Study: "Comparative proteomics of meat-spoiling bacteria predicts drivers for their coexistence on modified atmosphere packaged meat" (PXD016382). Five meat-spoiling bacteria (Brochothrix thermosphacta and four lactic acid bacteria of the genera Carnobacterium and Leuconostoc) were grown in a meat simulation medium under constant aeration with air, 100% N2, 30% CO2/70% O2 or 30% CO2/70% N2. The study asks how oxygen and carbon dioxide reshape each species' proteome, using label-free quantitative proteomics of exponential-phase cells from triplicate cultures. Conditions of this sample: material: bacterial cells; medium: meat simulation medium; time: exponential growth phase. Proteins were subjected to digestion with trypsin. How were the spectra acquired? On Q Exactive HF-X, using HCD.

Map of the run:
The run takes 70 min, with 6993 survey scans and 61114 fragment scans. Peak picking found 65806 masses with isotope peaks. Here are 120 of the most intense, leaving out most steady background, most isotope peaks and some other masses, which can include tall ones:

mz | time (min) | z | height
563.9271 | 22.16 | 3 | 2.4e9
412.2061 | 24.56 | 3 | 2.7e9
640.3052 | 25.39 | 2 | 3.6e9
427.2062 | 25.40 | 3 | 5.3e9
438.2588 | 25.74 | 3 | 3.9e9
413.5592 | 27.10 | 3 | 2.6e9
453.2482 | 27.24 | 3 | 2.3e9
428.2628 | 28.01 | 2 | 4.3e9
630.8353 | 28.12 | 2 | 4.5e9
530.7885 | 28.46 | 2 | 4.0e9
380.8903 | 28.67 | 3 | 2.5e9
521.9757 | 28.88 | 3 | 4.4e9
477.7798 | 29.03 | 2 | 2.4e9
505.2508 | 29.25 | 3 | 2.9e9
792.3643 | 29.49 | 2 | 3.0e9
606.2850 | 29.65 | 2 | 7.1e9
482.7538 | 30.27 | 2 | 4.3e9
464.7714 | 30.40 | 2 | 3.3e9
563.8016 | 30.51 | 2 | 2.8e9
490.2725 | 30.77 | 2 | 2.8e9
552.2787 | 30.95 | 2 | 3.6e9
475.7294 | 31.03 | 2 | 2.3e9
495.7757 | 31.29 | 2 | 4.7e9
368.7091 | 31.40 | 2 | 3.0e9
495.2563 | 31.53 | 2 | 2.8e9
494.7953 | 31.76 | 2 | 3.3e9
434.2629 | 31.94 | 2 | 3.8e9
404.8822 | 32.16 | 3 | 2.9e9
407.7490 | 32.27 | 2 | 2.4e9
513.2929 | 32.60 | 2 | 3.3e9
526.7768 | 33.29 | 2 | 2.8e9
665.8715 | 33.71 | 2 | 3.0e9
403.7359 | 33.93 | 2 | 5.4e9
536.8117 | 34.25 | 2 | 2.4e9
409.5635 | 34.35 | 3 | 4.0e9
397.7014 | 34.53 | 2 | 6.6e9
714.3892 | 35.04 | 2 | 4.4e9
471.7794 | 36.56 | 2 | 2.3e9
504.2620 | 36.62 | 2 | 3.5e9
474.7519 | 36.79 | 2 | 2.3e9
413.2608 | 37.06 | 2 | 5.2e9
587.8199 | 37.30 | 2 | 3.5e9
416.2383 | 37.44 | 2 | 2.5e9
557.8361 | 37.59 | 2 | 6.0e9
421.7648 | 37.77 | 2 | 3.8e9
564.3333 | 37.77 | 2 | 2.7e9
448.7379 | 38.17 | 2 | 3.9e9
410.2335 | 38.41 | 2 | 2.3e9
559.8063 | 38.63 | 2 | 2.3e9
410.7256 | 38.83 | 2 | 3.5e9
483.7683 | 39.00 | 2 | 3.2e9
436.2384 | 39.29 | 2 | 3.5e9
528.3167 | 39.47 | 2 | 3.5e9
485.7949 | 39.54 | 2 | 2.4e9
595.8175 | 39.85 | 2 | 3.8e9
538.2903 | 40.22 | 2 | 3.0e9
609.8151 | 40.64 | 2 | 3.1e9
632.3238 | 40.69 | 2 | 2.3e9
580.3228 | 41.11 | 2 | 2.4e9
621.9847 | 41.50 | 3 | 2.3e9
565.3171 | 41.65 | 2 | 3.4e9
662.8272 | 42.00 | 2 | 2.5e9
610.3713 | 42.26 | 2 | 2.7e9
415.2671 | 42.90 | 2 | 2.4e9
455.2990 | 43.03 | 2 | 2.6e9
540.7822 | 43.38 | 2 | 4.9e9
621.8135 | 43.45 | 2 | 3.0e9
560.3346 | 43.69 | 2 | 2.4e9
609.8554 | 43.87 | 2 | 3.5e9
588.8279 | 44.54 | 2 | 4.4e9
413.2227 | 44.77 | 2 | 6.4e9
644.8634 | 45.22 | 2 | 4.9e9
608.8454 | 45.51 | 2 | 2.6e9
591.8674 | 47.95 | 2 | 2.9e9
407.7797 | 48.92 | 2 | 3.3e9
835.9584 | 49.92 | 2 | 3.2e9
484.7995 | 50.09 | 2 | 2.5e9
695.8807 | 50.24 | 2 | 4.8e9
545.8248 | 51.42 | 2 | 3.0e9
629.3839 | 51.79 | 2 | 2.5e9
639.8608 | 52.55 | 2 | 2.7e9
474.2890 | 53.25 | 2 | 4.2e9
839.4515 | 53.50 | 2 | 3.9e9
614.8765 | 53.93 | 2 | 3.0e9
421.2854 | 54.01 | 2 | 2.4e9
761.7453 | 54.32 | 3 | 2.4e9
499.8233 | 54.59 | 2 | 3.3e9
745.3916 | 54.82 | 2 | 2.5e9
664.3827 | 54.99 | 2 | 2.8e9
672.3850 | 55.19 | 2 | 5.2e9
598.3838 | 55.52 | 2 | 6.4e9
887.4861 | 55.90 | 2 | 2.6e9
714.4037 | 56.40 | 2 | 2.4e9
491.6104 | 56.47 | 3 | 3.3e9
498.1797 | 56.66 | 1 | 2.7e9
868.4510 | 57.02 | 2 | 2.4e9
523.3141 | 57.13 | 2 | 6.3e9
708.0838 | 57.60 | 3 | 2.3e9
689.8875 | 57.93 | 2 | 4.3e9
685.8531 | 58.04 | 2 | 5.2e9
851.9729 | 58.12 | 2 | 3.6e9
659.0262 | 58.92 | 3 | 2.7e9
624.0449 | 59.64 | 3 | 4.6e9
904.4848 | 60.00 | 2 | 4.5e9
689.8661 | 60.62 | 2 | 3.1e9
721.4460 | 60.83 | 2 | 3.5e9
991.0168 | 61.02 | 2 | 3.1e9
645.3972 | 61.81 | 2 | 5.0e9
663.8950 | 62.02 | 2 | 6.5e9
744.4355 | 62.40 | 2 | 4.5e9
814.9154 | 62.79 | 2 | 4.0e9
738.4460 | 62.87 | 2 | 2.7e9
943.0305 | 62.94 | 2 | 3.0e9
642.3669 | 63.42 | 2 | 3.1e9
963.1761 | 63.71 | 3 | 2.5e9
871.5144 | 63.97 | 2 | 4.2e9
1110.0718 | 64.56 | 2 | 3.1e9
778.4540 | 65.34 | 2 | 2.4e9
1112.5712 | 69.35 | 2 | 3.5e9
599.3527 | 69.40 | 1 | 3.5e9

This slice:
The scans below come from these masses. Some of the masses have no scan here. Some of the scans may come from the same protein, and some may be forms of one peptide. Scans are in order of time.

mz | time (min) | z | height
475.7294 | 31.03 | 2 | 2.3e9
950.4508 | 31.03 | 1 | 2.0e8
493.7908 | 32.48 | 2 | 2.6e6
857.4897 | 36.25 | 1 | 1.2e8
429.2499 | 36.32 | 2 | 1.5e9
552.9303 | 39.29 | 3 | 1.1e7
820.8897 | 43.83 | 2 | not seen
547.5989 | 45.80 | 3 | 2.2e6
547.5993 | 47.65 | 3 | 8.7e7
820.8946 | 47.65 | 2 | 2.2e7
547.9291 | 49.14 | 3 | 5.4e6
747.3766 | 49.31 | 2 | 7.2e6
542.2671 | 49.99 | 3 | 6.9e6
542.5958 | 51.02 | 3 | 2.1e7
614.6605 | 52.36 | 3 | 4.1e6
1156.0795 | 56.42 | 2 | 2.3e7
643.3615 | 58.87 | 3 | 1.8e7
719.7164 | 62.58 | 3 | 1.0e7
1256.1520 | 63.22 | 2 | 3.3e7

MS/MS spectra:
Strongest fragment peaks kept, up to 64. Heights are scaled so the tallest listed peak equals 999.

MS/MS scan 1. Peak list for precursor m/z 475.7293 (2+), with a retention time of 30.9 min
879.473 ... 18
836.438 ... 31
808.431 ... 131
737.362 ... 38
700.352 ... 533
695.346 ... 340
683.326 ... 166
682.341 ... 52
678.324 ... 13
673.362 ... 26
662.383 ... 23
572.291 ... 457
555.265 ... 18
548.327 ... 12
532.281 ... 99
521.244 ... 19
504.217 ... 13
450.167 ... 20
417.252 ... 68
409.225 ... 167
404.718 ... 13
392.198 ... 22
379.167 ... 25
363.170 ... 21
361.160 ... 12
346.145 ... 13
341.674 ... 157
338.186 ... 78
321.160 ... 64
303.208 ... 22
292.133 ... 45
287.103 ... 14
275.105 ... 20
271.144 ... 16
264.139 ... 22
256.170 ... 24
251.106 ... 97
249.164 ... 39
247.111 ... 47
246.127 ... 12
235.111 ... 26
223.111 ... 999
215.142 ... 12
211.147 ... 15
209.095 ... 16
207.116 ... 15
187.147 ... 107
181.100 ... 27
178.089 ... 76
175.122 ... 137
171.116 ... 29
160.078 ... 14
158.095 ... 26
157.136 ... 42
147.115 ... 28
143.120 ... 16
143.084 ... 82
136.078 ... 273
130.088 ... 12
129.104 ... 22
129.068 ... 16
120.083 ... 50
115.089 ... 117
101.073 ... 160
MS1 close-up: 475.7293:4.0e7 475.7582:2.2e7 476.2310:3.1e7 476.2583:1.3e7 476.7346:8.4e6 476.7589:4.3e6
Call: SYQYAYR
Estimated probability: 0.99
Peak labels: 101.073 is immonium Q, 136.078 is immonium Y, 158.095 is y(1)-NH3, 175.122 is y(1), 207.116 is internal YA-CO, 223.111 is a(2), 235.111 is internal YA, 251.106 is b(2), 264.139 is internal YQ-CO, 292.133 is internal YQ, 321.160 is y(2)-NH3, 338.186 is y(2), 361.160 is b(3)-H2O, 363.170 is internal QYA, 379.167 is b(3), 392.198 is y(3)-NH3, 409.225 is y(3), 555.265 is y(4)-NH3, 572.291 is y(4), 683.326 is y(5)-NH3, 700.352 is y(5)
Probable second peptide in the scan: AAIYDNGVK (2+), giving 143.084 is b(2), 147.115 is y(1), 256.170 is b(3), 303.208 is y(3), 417.252 is y(4), 532.281 is y(5), 695.346 is y(6), 808.431 is y(7), 879.473 is y(8)

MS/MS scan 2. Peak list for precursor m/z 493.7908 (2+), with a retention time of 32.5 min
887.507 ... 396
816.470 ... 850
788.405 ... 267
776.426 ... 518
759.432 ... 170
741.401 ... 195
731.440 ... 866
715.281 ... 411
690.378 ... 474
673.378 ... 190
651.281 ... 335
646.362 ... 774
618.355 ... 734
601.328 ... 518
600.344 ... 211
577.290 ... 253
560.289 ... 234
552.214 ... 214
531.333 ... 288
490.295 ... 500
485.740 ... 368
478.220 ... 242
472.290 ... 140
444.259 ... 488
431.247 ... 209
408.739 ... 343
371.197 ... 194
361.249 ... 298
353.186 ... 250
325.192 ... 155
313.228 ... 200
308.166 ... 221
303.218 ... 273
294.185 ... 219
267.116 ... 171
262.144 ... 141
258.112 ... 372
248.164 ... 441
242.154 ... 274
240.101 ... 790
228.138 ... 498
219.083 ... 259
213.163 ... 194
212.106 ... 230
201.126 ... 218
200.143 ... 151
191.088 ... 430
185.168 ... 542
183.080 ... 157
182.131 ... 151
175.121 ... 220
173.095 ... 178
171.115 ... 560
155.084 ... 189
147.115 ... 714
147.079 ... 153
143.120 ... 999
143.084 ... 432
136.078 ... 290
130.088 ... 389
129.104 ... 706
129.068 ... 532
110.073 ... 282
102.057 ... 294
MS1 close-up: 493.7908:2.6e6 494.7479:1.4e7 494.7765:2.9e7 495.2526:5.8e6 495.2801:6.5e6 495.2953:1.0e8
Call: VAGIDIN(deam)RK
Estimated probability: 0.98
Peak labels: 129.104 is y(1)-H2O, 130.088 is y(1)-NH3, 143.120 is a(2), 147.115 is y(1), 171.115 is b(2), 200.143 is a(3), 228.138 is b(3), 242.154 is internal AGI, 303.218 is y(2), 408.739 is y(7)++, 444.259 is y(8)++, 531.333 is y(4), 646.362 is y(5), 816.470 is y(7), 887.507 is y(8)

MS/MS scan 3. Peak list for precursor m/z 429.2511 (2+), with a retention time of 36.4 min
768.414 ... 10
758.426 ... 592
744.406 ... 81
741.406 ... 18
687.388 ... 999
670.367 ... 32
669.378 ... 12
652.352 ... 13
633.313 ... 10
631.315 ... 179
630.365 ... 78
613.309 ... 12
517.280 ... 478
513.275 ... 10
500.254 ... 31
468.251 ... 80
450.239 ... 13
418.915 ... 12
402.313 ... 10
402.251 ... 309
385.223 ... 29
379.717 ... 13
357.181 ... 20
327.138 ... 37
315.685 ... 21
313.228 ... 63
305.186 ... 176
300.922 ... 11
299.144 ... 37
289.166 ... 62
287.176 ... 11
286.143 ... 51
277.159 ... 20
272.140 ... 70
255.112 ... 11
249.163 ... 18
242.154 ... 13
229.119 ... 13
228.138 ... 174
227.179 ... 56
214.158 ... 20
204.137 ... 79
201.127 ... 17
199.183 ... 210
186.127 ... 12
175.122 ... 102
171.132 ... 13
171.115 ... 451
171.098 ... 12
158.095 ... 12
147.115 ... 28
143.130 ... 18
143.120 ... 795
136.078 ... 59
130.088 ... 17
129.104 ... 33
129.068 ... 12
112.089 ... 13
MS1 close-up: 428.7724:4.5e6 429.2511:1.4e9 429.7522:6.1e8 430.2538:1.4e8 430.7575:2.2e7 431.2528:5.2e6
Against scan 2, this peptide measures about 129.08 Da lighter. Recurring here: that scan's b(2) and b(3). Shifted by that mass, divided by the ion's charge: that scan's y(4) to 402.251 (y(3) here), y(5) to 517.280 (y(4) here), y(7) to 687.388 (y(6) here), y(8) to 758.426 (y(7) here), y(8)++ to 379.717 (y(7)++ here).
Call: VAGIDINR
Estimated probability: 0.99
Peak labels: 112.089 is immonium R-NH3, 129.068 is internal AG, 143.120 is a(2), 158.095 is y(1)-NH3, 171.115 is b(2), 175.122 is y(1), 201.127 is internal ID-CO, 228.138 is b(3), 229.119 is internal ID, 242.154 is internal AGI, 272.140 is y(2)-NH3, 286.143 is internal GID, 289.166 is y(2), 315.685 is y(5)++, 357.181 is internal AGID, 379.717 is y(7)++, 385.223 is y(3)-NH3, 402.251 is y(3), 500.254 is y(4)-NH3, 517.280 is y(4), 630.365 is y(5), 669.378 is y(6)-H2O, 670.367 is y(6)-NH3, 687.388 is y(6), 741.406 is y(7)-NH3, 758.426 is y(7)
Probable second peptide in the scan: ILYYTGK (2+), giving 147.115 is y(1), 204.137 is y(2), 227.179 is b(2), 305.186 is y(3), 468.251 is y(4), 631.315 is y(5), 744.406 is y(6)

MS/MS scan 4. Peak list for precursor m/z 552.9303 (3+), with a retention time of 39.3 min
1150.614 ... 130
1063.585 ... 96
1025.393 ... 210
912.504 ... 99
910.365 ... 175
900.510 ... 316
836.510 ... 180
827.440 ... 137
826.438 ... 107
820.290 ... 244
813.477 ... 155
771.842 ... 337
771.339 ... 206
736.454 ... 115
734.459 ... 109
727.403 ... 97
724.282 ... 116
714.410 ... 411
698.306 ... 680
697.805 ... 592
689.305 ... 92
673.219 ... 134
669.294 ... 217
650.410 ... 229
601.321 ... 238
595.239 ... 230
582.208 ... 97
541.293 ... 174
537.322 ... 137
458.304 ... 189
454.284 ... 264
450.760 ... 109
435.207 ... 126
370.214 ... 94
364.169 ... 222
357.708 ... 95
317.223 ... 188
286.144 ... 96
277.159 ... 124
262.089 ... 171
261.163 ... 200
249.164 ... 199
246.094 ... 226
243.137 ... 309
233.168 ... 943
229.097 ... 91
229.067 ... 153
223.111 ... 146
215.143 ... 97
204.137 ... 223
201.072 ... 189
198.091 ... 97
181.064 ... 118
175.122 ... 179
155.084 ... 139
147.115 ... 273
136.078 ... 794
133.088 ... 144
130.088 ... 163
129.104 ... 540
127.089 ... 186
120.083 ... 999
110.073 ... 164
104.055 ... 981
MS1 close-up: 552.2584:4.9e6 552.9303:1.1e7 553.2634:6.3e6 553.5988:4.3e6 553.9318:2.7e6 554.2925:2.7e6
Call: MNNM(ox)SYSVLM(ox)HGLK
Estimated probability: 0.95
Peak labels: 104.055 is immonium M, 110.073 is immonium H, 129.104 is y(1)-H2O, 130.088 is y(1)-NH3, 136.078 is immonium Y, 147.115 is y(1), 229.067 is b(2)-NH3, 246.094 is b(2), 317.223 is y(3), 357.708 is y(6)++, 450.760 is y(8)++, 454.284 is y(4), 537.322 is y(5)-CH4SO, 601.321 is y(5), 650.410 is y(6)-CH4SO, 714.410 is y(6), 813.477 is y(7), 836.510 is y(8)-CH4SO, 900.510 is y(8), 1063.585 is y(9), 1150.614 is y(10)
Probable second peptide in the scan: IFGPSKDWEC(cam)AC(cam)GK (3+), giving 204.137 is y(2), 261.163 is b(2), 364.169 is y(3), 435.207 is y(4), 595.239 is y(5), 724.282 is y(6), 910.365 is y(7), 1025.393 is y(8)

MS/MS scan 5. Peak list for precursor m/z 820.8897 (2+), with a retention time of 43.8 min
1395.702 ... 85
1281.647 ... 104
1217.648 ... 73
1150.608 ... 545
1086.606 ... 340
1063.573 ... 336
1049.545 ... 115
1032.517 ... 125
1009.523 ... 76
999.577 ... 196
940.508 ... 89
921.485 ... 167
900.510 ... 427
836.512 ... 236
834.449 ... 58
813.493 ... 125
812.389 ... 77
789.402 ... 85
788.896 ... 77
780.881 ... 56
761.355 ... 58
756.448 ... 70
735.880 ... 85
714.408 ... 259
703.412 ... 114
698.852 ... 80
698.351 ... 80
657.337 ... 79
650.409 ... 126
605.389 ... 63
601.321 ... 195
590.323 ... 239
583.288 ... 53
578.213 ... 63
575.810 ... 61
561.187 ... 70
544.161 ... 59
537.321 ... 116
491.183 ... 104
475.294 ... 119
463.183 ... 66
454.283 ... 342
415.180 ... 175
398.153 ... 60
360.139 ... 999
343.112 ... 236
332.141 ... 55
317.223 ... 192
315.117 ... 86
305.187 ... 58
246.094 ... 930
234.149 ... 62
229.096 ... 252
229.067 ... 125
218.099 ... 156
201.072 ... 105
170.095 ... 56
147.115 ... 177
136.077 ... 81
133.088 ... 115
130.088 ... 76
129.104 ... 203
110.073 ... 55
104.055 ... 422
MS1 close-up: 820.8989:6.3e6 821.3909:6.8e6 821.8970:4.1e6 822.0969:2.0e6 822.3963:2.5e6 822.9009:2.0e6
Against scan 4, this peptide measures about 16.00 Da lighter. Shared peaks include scan 4's y(1), y(3), y(4), y(5), y(6), y(8), y(9) and y(10).
Call: MNNMSYSVLM(ox)HGLK
Estimated probability: 0.90
Peak labels: 104.055 is immonium M, 110.073 is immonium H, 129.104 is y(1)-H2O, 130.088 is y(1)-NH3, 136.077 is immonium Y, 147.115 is y(1), 218.099 is a(2), 229.067 is b(2)-NH3, 229.096 is internal NN, 246.094 is b(2), 317.223 is y(3), 332.141 is a(3), 343.112 is b(3)-NH3, 360.139 is b(3), 454.283 is y(4), 463.183 is a(4), 491.183 is b(4), 537.321 is y(5)-CH4SO, 561.187 is b(5)-NH3, 575.810 is y(10)++, 578.213 is b(5), 601.321 is y(5), 650.409 is y(6)-CH4SO, 698.351 is y(12)++, 698.852 is y(12)++ M+1, 714.408 is y(6), 788.896 is precursor-CH4SO++, 789.402 is precursor-CH4SO++ M+1, 812.389 is precursor-NH3++, 836.512 is y(8)-CH4SO, 900.510 is y(8), 999.577 is y(9)-CH4SO, 1063.573 is y(9), 1086.606 is y(10)-CH4SO, 1150.608 is y(10), 1217.648 is y(11)-CH4SO, 1281.647 is y(11), 1395.702 is y(12)

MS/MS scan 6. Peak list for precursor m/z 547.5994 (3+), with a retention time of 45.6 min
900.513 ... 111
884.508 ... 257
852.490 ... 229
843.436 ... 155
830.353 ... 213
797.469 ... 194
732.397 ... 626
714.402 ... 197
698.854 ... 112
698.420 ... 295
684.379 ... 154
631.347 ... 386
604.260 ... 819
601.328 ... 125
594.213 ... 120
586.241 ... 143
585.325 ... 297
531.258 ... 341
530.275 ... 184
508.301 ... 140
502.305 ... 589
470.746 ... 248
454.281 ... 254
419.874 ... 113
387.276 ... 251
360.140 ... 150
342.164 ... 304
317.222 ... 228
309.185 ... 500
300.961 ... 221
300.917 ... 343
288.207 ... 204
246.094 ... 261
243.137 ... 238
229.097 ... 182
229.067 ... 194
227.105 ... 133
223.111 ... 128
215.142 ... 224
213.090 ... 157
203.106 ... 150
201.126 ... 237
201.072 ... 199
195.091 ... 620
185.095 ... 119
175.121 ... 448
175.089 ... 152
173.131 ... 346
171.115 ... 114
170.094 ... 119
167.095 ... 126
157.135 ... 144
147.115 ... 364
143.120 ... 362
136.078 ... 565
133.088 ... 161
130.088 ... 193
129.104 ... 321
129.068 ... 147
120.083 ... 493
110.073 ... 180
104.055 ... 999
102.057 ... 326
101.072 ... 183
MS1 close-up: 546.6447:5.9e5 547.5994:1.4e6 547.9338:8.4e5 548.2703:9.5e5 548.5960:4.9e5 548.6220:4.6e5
The same neutral mass as scan 5, in a different charge state, but 2 min later. A modification may sit on another residue here, which would move the fragments between the two sites. Shared peaks include that scan's b(2), b(3), y(1), y(3) and y(4).
Call: MNNM(ox)SYSVLMHGLK
Estimated probability: 0.90
Alternatives: MNNMSYSVLM(ox)HGLK (prob. 0.10)
The doubt is over which residue is modified.
Peak labels (top candidate): 104.055 is immonium M, 110.073 is immonium H, 129.104 is y(1)-H2O, 130.088 is y(1)-NH3, 136.078 is immonium Y, 147.115 is y(1), 229.067 is b(2)-NH3, 246.094 is b(2), 317.222 is y(3), 360.140 is b(3), 454.281 is y(4), 585.325 is y(5), 594.213 is b(5), 698.420 is y(6), 797.469 is y(7), 884.508 is y(8)

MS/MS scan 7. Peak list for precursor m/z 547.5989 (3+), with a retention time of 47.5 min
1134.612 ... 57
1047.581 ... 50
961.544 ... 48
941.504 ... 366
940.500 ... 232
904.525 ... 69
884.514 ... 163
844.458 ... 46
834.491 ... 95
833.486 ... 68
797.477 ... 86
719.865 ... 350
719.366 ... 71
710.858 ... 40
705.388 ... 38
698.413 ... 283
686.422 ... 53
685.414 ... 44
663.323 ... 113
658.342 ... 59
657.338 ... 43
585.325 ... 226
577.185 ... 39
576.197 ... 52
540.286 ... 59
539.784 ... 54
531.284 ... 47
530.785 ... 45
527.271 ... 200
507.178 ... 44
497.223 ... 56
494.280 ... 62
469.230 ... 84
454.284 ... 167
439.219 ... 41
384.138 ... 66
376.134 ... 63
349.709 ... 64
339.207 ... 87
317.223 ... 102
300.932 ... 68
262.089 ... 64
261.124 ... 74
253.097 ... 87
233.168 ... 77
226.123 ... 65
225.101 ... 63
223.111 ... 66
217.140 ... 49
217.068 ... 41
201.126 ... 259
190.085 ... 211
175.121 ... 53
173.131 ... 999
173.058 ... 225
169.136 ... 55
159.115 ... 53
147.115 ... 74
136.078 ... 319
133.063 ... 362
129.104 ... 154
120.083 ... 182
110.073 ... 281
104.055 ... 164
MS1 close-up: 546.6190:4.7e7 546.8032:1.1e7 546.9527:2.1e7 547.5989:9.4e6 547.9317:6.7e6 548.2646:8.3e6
Same precursor as scan 6, but 2 min later. A modification may sit on another residue here, which would move the fragments between the two sites. Shared peaks include scan 6's y(1), y(3), y(4), y(5), y(6), y(7) and y(8).
Call: M(ox)NNMSYSVLMHGLK
Estimated probability: 0.98
Peak labels: 104.055 is immonium M, 110.073 is immonium H, 129.104 is y(1)-H2O, 136.078 is immonium Y, 147.115 is y(1), 159.115 is y(3)++, 262.089 is b(2), 317.223 is y(3), 349.709 is y(6)++, 376.134 is b(3), 439.219 is internal LMHG, 454.284 is y(4), 507.178 is b(4), 576.197 is b(5)-H2O, 577.185 is b(5)-NH3, 585.325 is y(5), 698.413 is y(6), 797.477 is y(7), 884.514 is y(8), 1047.581 is y(9), 1134.612 is y(10)

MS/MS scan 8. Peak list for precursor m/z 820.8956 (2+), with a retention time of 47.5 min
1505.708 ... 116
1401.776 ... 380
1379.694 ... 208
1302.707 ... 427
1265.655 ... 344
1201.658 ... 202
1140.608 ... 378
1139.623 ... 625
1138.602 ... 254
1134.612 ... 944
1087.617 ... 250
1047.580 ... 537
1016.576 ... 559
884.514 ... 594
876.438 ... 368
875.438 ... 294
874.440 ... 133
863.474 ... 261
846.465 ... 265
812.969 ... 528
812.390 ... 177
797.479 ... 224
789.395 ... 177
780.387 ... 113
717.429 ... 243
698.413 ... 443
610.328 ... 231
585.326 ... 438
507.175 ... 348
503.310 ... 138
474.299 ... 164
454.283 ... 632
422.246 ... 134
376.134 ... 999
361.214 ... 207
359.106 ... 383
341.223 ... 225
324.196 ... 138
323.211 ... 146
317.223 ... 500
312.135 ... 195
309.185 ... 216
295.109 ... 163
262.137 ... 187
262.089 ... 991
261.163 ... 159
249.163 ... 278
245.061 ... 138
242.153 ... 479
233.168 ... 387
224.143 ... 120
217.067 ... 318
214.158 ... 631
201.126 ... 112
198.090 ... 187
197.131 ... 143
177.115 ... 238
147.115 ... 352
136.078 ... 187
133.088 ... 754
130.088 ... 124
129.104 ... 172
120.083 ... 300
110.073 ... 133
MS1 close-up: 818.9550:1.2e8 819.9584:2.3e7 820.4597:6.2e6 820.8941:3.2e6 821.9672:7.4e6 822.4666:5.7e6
The same neutral mass as scan 6, in a different charge state, but 2 min later. A modification may sit on another residue here, which would move the fragments between the two sites. Shared peaks include scan 6's y(1), y(3), y(4), y(5), y(6), y(7) and y(8).
Call: M(ox)NNMSYSVLMHGLK
Estimated probability: 0.99
Peak labels: 110.073 is immonium H, 129.104 is y(1)-H2O, 130.088 is y(1)-NH3, 136.078 is immonium Y, 147.115 is y(1), 198.090 is b(2)-CH4SO, 245.061 is b(2)-NH3, 262.089 is b(2), 312.135 is b(3)-CH4SO, 317.223 is y(3), 359.106 is b(3)-NH3, 376.134 is b(3), 454.283 is y(4), 507.175 is b(4), 585.326 is y(5), 698.413 is y(6), 797.479 is y(7), 884.514 is y(8), 1047.580 is y(9), 1134.612 is y(10), 1265.655 is y(11), 1379.694 is y(12)

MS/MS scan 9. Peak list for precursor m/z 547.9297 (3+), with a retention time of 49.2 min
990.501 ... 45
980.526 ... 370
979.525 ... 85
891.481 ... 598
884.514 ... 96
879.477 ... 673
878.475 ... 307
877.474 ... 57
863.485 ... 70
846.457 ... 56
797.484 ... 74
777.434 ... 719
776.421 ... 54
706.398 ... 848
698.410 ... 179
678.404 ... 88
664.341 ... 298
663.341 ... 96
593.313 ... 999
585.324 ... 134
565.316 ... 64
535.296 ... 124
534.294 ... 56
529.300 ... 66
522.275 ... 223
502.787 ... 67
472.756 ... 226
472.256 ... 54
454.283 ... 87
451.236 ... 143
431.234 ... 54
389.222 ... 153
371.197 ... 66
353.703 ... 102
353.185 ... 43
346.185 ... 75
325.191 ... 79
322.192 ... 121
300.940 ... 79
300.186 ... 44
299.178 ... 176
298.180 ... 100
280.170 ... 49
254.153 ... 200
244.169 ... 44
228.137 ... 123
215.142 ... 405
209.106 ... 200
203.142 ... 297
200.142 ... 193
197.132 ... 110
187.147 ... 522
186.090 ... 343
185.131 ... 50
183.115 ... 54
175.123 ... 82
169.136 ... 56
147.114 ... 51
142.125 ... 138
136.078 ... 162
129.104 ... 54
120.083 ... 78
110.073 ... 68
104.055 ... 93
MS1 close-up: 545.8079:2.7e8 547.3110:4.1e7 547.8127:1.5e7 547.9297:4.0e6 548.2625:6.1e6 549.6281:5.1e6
Compared with scan 8, the neutral mass is about 0.99 Da heavier. The peaks in common include that scan's y(1), y(4), y(5), y(6), y(7) and y(8).
Call: MN(deam)NM(ox)SYSVLMHGLK
Estimated probability: 0.60
Alternatives: M(ox)N(deam)NMSYSVLMHGLK (prob. 0.05)
The doubt is over which residue is modified.
Peak labels (top candidate): 104.055 is immonium M, 110.073 is immonium H, 129.104 is y(1)-H2O, 136.078 is immonium Y, 147.114 is y(1), 454.283 is y(4), 585.324 is y(5), 698.410 is y(6), 797.484 is y(7), 884.514 is y(8)

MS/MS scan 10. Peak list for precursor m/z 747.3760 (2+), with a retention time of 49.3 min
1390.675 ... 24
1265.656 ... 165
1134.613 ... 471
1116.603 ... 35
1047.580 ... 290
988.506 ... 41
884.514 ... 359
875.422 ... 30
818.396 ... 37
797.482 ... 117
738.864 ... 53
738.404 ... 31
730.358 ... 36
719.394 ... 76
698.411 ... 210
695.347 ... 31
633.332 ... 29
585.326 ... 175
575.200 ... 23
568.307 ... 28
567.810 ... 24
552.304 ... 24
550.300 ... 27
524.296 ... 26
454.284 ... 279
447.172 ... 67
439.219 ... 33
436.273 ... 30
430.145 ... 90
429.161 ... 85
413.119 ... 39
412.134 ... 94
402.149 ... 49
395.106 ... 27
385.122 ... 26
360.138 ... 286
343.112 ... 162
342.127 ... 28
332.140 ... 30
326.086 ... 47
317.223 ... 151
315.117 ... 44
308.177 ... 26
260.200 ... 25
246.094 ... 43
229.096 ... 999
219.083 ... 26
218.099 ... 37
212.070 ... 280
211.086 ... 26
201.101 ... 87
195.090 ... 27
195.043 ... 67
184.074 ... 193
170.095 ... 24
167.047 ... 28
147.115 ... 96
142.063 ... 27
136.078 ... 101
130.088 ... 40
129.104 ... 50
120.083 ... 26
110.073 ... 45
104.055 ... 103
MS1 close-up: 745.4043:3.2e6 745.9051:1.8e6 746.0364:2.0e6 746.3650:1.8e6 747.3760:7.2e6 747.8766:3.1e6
Against scan 5, the neutral mass is about 147.03 Da lighter. The peaks in common include scan 5's y(1), y(3) and y(4). Moved by the same mass: scan 5's y(11) to 1134.613 (y(10) here).
Call: NNMSYSVLMHGLK
Estimated probability: 0.99
Peak labels: 104.055 is immonium M, 110.073 is immonium H, 129.104 is y(1)-H2O, 130.088 is y(1)-NH3, 136.078 is immonium Y, 147.115 is y(1), 195.090 is internal HG, 201.101 is a(2), 211.086 is b(2)-H2O, 212.070 is b(2)-NH3, 218.099 is internal NM-CO, 219.083 is internal MS, 229.096 is b(2), 246.094 is internal NM, 260.200 is y(2), 308.177 is internal HGL, 317.223 is y(3), 332.140 is a(3), 342.127 is b(3)-H2O, 343.112 is b(3)-NH3, 360.138 is b(3), 429.161 is b(4)-H2O, 430.145 is b(4)-NH3, 436.273 is y(4)-H2O, 439.219 is internal LMHG, 447.172 is b(4), 454.284 is y(4), 524.296 is y(9)++, 567.810 is y(10)++, 568.307 is y(10)++ M+1, 585.326 is y(5), 633.332 is y(11)++, 698.411 is y(6), 738.864 is precursor-NH3++, 797.482 is y(7), 884.514 is y(8), 1047.580 is y(9), 1116.603 is y(10)-H2O, 1134.613 is y(10), 1265.656 is y(11)

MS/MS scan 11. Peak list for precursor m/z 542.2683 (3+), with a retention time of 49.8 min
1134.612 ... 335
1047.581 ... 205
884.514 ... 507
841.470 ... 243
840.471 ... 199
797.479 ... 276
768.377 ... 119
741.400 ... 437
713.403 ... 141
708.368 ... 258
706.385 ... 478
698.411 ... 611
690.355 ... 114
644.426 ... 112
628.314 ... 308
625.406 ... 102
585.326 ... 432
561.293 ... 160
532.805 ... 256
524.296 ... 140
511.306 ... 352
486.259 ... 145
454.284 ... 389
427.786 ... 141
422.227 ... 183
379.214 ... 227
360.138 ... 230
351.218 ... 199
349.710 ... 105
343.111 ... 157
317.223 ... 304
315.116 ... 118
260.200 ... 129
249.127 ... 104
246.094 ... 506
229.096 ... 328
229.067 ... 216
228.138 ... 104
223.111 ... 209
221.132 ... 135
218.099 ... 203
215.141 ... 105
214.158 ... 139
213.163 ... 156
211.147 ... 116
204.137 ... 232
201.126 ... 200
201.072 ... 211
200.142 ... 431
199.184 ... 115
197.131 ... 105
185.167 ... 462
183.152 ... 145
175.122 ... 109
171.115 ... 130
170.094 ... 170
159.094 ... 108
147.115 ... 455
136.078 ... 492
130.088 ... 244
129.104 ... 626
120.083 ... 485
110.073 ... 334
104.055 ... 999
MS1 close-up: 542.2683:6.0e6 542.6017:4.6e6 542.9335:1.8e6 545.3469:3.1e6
Against scan 5, this peptide measures about 15.98 Da lighter. Shared peaks include scan 5's b(2), b(3), y(1), y(3) and y(4). Shifted by that mass: scan 5's y(5) to 585.326, y(6) to 698.411, y(8) to 884.514, y(9) to 1047.581, y(10) to 1134.612.
Call: MNNMSYSVLMHGLK
Estimated probability: 0.99
Peak labels: 104.055 is immonium M, 110.073 is immonium H, 129.104 is y(1)-H2O, 130.088 is y(1)-NH3, 136.078 is immonium Y, 147.115 is y(1), 171.115 is internal GL, 185.167 is internal VL-CO, 213.163 is internal VL, 218.099 is a(2), 229.067 is b(2)-NH3, 229.096 is internal NN, 246.094 is b(2), 260.200 is y(2), 317.223 is y(3), 343.111 is b(3)-NH3, 349.710 is y(6)++, 360.138 is b(3), 454.284 is y(4), 524.296 is y(9)++, 585.326 is y(5), 690.355 is y(12)++, 698.411 is y(6), 797.479 is y(7), 884.514 is y(8), 1047.581 is y(9), 1134.612 is y(10)

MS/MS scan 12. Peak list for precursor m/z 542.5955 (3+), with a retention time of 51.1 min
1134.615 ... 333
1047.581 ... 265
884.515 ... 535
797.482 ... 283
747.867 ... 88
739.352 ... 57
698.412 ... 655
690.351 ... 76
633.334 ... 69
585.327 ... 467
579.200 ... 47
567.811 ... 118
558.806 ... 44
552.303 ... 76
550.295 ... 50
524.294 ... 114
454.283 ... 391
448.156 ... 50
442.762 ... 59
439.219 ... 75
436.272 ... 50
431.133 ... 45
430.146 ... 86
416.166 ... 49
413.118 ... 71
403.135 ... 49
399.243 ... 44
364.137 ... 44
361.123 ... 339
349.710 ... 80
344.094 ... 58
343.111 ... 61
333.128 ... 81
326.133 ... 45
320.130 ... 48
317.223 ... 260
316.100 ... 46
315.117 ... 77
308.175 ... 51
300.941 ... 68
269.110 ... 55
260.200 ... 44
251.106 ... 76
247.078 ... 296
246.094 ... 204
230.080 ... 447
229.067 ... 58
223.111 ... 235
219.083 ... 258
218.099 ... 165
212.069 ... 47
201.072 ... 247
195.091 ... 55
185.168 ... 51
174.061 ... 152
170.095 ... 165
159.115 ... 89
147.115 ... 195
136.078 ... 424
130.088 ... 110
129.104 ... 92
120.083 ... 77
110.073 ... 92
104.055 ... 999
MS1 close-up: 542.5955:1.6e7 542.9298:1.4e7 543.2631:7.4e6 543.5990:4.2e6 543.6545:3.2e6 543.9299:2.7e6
Against scan 11, this peptide measures about 0.98 Da heavier. Shared peaks include scan 11's y(6), y(6)++, y(7), y(8), y(9), y(9)++, y(10) and y(12)++. Shifted by that mass: scan 11's b(2) to 247.078, b(3) to 361.123.
Call: MN(deam)NMSYSVLMHGLK
Estimated probability: 0.55
Alternatives: MNN(deam)MSYSVLMHGLK (prob. 0.45)
The doubt is over which residue is modified.
Peak labels (top candidate): 104.055 is immonium M, 110.073 is immonium H, 129.104 is y(1)-H2O, 130.088 is y(1)-NH3, 136.078 is immonium Y, 147.115 is y(1), 159.115 is y(3)++, 195.091 is internal HG, 218.099 is internal NM-CO, 219.083 is a(2), 223.111 is internal SY-CO, 229.067 is b(2)-H2O, 230.080 is internal N(deam)N, 246.094 is internal NM, 247.078 is b(2), 251.106 is internal SY, 260.200 is y(2), 269.110 is internal MH, 308.175 is internal HGL, 317.223 is y(3), 326.133 is internal MHG, 333.128 is a(3), 343.111 is b(3)-H2O, 344.094 is b(3)-NH3, 349.710 is y(6)++, 361.123 is b(3), 399.243 is y(7)++, 436.272 is y(4)-H2O, 439.219 is internal LMHG, 442.762 is y(8)++, 448.156 is internal N(deam)NMS, 454.283 is y(4), 524.294 is y(9)++, 558.806 is y(10)-H2O++, 567.811 is y(10)++, 579.200 is b(5), 585.327 is y(5), 633.334 is y(11)++, 690.351 is y(12)++, 698.412 is y(6), 739.352 is y(13)-NH3++, 747.867 is y(13)++, 797.482 is y(7), 884.515 is y(8), 1047.581 is y(9), 1134.615 is y(10)

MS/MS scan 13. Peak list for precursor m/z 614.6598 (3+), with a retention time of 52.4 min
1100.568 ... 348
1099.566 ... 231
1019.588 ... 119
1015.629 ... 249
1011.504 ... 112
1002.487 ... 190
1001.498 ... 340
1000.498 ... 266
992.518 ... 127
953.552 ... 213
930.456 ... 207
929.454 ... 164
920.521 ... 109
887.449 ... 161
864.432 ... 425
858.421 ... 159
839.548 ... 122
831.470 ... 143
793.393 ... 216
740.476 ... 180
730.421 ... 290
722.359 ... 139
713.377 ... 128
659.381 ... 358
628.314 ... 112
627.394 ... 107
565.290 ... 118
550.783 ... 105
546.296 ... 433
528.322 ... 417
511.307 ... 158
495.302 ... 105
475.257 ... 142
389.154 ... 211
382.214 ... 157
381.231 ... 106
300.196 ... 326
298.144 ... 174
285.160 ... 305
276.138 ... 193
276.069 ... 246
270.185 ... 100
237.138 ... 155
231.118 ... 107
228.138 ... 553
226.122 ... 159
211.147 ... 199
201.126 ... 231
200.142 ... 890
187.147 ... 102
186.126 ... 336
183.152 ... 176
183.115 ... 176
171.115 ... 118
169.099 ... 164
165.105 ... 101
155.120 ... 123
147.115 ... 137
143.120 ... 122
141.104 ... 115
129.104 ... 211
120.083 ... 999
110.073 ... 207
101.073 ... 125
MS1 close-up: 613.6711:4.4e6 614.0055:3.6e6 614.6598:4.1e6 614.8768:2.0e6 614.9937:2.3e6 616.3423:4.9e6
Call: DIAVHDAAAFTALAEQAK
Estimated probability: 0.99
Peak labels: 101.073 is immonium Q, 110.073 is immonium H, 120.083 is immonium F, 129.104 is y(1)-H2O, 147.115 is y(1), 200.142 is y(2)-H2O, 201.126 is a(2), 475.257 is y(4), 546.296 is y(5), 659.381 is y(6), 713.377 is y(14)-H2O++, 722.359 is b(7), 730.421 is y(7), 793.393 is b(8), 831.470 is y(8), 864.432 is b(9), 1011.504 is b(10)

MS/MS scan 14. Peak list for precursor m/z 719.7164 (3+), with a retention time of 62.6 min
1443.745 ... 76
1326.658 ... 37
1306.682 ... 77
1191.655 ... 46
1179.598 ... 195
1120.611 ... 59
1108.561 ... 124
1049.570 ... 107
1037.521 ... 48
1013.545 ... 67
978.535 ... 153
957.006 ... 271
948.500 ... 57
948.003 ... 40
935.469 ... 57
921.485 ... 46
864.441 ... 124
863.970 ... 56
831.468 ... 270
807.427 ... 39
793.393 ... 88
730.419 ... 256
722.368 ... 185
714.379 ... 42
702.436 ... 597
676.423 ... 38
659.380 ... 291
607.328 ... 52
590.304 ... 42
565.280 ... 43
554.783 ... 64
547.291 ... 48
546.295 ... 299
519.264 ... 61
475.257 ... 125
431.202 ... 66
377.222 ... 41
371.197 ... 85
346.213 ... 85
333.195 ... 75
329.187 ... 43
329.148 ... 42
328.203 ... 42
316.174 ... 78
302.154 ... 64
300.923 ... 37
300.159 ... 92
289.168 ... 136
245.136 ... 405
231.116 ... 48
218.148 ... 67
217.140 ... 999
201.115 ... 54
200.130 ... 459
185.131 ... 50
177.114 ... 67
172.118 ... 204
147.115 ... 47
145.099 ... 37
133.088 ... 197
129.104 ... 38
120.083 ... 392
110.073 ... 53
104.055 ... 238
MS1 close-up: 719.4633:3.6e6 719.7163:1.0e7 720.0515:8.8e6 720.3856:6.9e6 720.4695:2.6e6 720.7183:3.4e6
Relative to scan 13, this peptide measures about 315.17 Da heavier. Shared peaks include that scan's y(1), y(4), y(5), y(6), y(7) and y(8). Moved by the same mass: scan 13's b(7) to 1037.521 (b(10) here), b(8) to 1108.561 (b(11) here), b(9) to 1179.598 (b(12) here), b(10) to 1326.658 (b(13) here).
Call: MLADIAVHDAAAFTALAEQAK
Estimated probability: 0.99
Peak labels: 104.055 is immonium M, 110.073 is immonium H, 120.083 is immonium F, 129.104 is y(1)-H2O, 147.115 is y(1), 185.131 is internal LA, 217.140 is a(2), 245.136 is b(2), 300.159 is internal LAD, 316.174 is b(3), 328.203 is y(3)-H2O, 329.148 is internal AEQ, 329.187 is y(3)-NH3, 346.213 is y(3), 371.197 is internal ADIA, 431.202 is b(4), 475.257 is y(4), 519.264 is b(10)++, 546.295 is y(5), 554.783 is b(11)++, 590.304 is b(12)++, 659.380 is y(6), 722.368 is y(14)++, 730.419 is y(7), 807.427 is y(16)++, 831.468 is y(8), 863.970 is y(17)++, 921.485 is y(18)++, 948.003 is y(19)-H2O++, 948.500 is y(19)-H2O++ M+1, 957.006 is y(19)++, 978.535 is y(9), 1013.545 is y(20)++, 1037.521 is b(10), 1049.570 is y(10), 1108.561 is b(11), 1120.611 is y(11), 1179.598 is b(12), 1191.655 is y(12), 1306.682 is y(13), 1326.658 is b(13), 1443.745 is y(14)

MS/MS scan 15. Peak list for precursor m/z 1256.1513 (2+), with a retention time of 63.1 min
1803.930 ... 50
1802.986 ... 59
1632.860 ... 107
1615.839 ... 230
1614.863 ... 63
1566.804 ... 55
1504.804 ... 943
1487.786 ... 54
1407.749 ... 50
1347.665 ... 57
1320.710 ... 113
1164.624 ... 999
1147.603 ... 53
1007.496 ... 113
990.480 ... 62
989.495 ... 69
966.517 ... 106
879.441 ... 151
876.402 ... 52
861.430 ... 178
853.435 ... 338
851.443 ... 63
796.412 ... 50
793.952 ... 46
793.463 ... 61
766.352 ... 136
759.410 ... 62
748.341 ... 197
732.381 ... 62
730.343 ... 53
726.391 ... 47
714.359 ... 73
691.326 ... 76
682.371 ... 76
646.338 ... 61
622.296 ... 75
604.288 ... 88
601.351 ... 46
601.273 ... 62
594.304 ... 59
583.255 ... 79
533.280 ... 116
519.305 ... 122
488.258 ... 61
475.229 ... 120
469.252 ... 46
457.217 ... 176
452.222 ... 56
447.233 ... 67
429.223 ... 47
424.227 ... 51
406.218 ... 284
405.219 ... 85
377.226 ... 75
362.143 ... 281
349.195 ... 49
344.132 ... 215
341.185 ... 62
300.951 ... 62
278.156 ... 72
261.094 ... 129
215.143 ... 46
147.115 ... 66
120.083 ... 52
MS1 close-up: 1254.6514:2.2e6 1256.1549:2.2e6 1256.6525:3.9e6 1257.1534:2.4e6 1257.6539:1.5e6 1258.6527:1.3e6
Call: METIFSGIQPSGVPTIGNYIGAMK
Estimated probability: 0.99
Peak labels: 120.083 is immonium F, 147.115 is y(1), 215.143 is internal TI, 261.094 is b(2), 278.156 is y(2), 341.185 is internal PSGV, 344.132 is b(3)-H2O, 349.195 is y(3), 362.143 is b(3), 405.219 is internal IFSG, 406.218 is y(4), 447.233 is a(4), 457.217 is b(4)-H2O, 475.229 is b(4), 519.305 is y(5), 594.304 is a(5), 604.288 is b(5)-H2O, 622.296 is b(5), 682.371 is y(6), 691.326 is b(6)-H2O, 748.341 is b(7)-H2O, 766.352 is b(7), 796.412 is y(7), 851.443 is a(8), 853.435 is y(8), 861.430 is b(8)-H2O, 879.441 is b(8), 966.517 is y(9), 989.495 is b(9)-H2O, 990.480 is b(9)-NH3, 1007.496 is b(9), 1147.603 is y(11)-NH3, 1164.624 is y(11), 1320.710 is y(13), 1347.665 is b(13), 1407.749 is y(14), 1487.786 is y(15)-NH3, 1504.804 is y(15), 1614.863 is y(16)-H2O, 1615.839 is y(16)-NH3, 1632.860 is y(16), 1802.986 is y(18)

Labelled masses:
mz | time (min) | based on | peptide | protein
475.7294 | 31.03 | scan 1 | SYQYAYR | rplT
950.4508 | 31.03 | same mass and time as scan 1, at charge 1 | SYQYAYR | rplT
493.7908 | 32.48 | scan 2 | VAGIDIN(deam)RK | rplT
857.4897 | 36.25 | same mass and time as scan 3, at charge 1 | VAGIDINR | rplT
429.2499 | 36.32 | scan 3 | VAGIDINR | rplT
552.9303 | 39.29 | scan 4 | MNNM(ox)SYSVLM(ox)HGLK | rplT
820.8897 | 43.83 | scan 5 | MNNMSYSVLM(ox)HGLK | rplT
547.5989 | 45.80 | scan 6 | MNNM(ox)SYSVLMHGLK (site uncertain) | rplT
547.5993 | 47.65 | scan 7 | M(ox)NNMSYSVLMHGLK | rplT
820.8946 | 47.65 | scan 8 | M(ox)NNMSYSVLMHGLK | rplT
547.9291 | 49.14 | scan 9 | MN(deam)NM(ox)SYSVLMHGLK (uncertain) | rplT, if the peptide is right
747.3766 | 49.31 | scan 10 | NNMSYSVLMHGLK | rplT
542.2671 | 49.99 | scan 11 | MNNMSYSVLMHGLK | rplT
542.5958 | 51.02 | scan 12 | MN(deam)NMSYSVLMHGLK (site uncertain) | rplT
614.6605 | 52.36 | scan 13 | DIAVHDAAAFTALAEQAK | rplT
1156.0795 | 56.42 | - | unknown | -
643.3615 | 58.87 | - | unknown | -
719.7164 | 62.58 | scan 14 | MLADIAVHDAAAFTALAEQAK | rplT
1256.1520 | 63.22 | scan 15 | METIFSGIQPSGVPTIGNYIGAMK | trpS

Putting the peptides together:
- Scans 1, 2, 3, 4, 5, 6, 7, 8, 10, 11, 12, 13 and 14: 7 peptides of Large ribosomal subunit protein bL20 (rplT, A0A2R7ZZB3). These scans cover residues 42-48 and 71-114 of its 119 residues. Scan 9 may belong here too.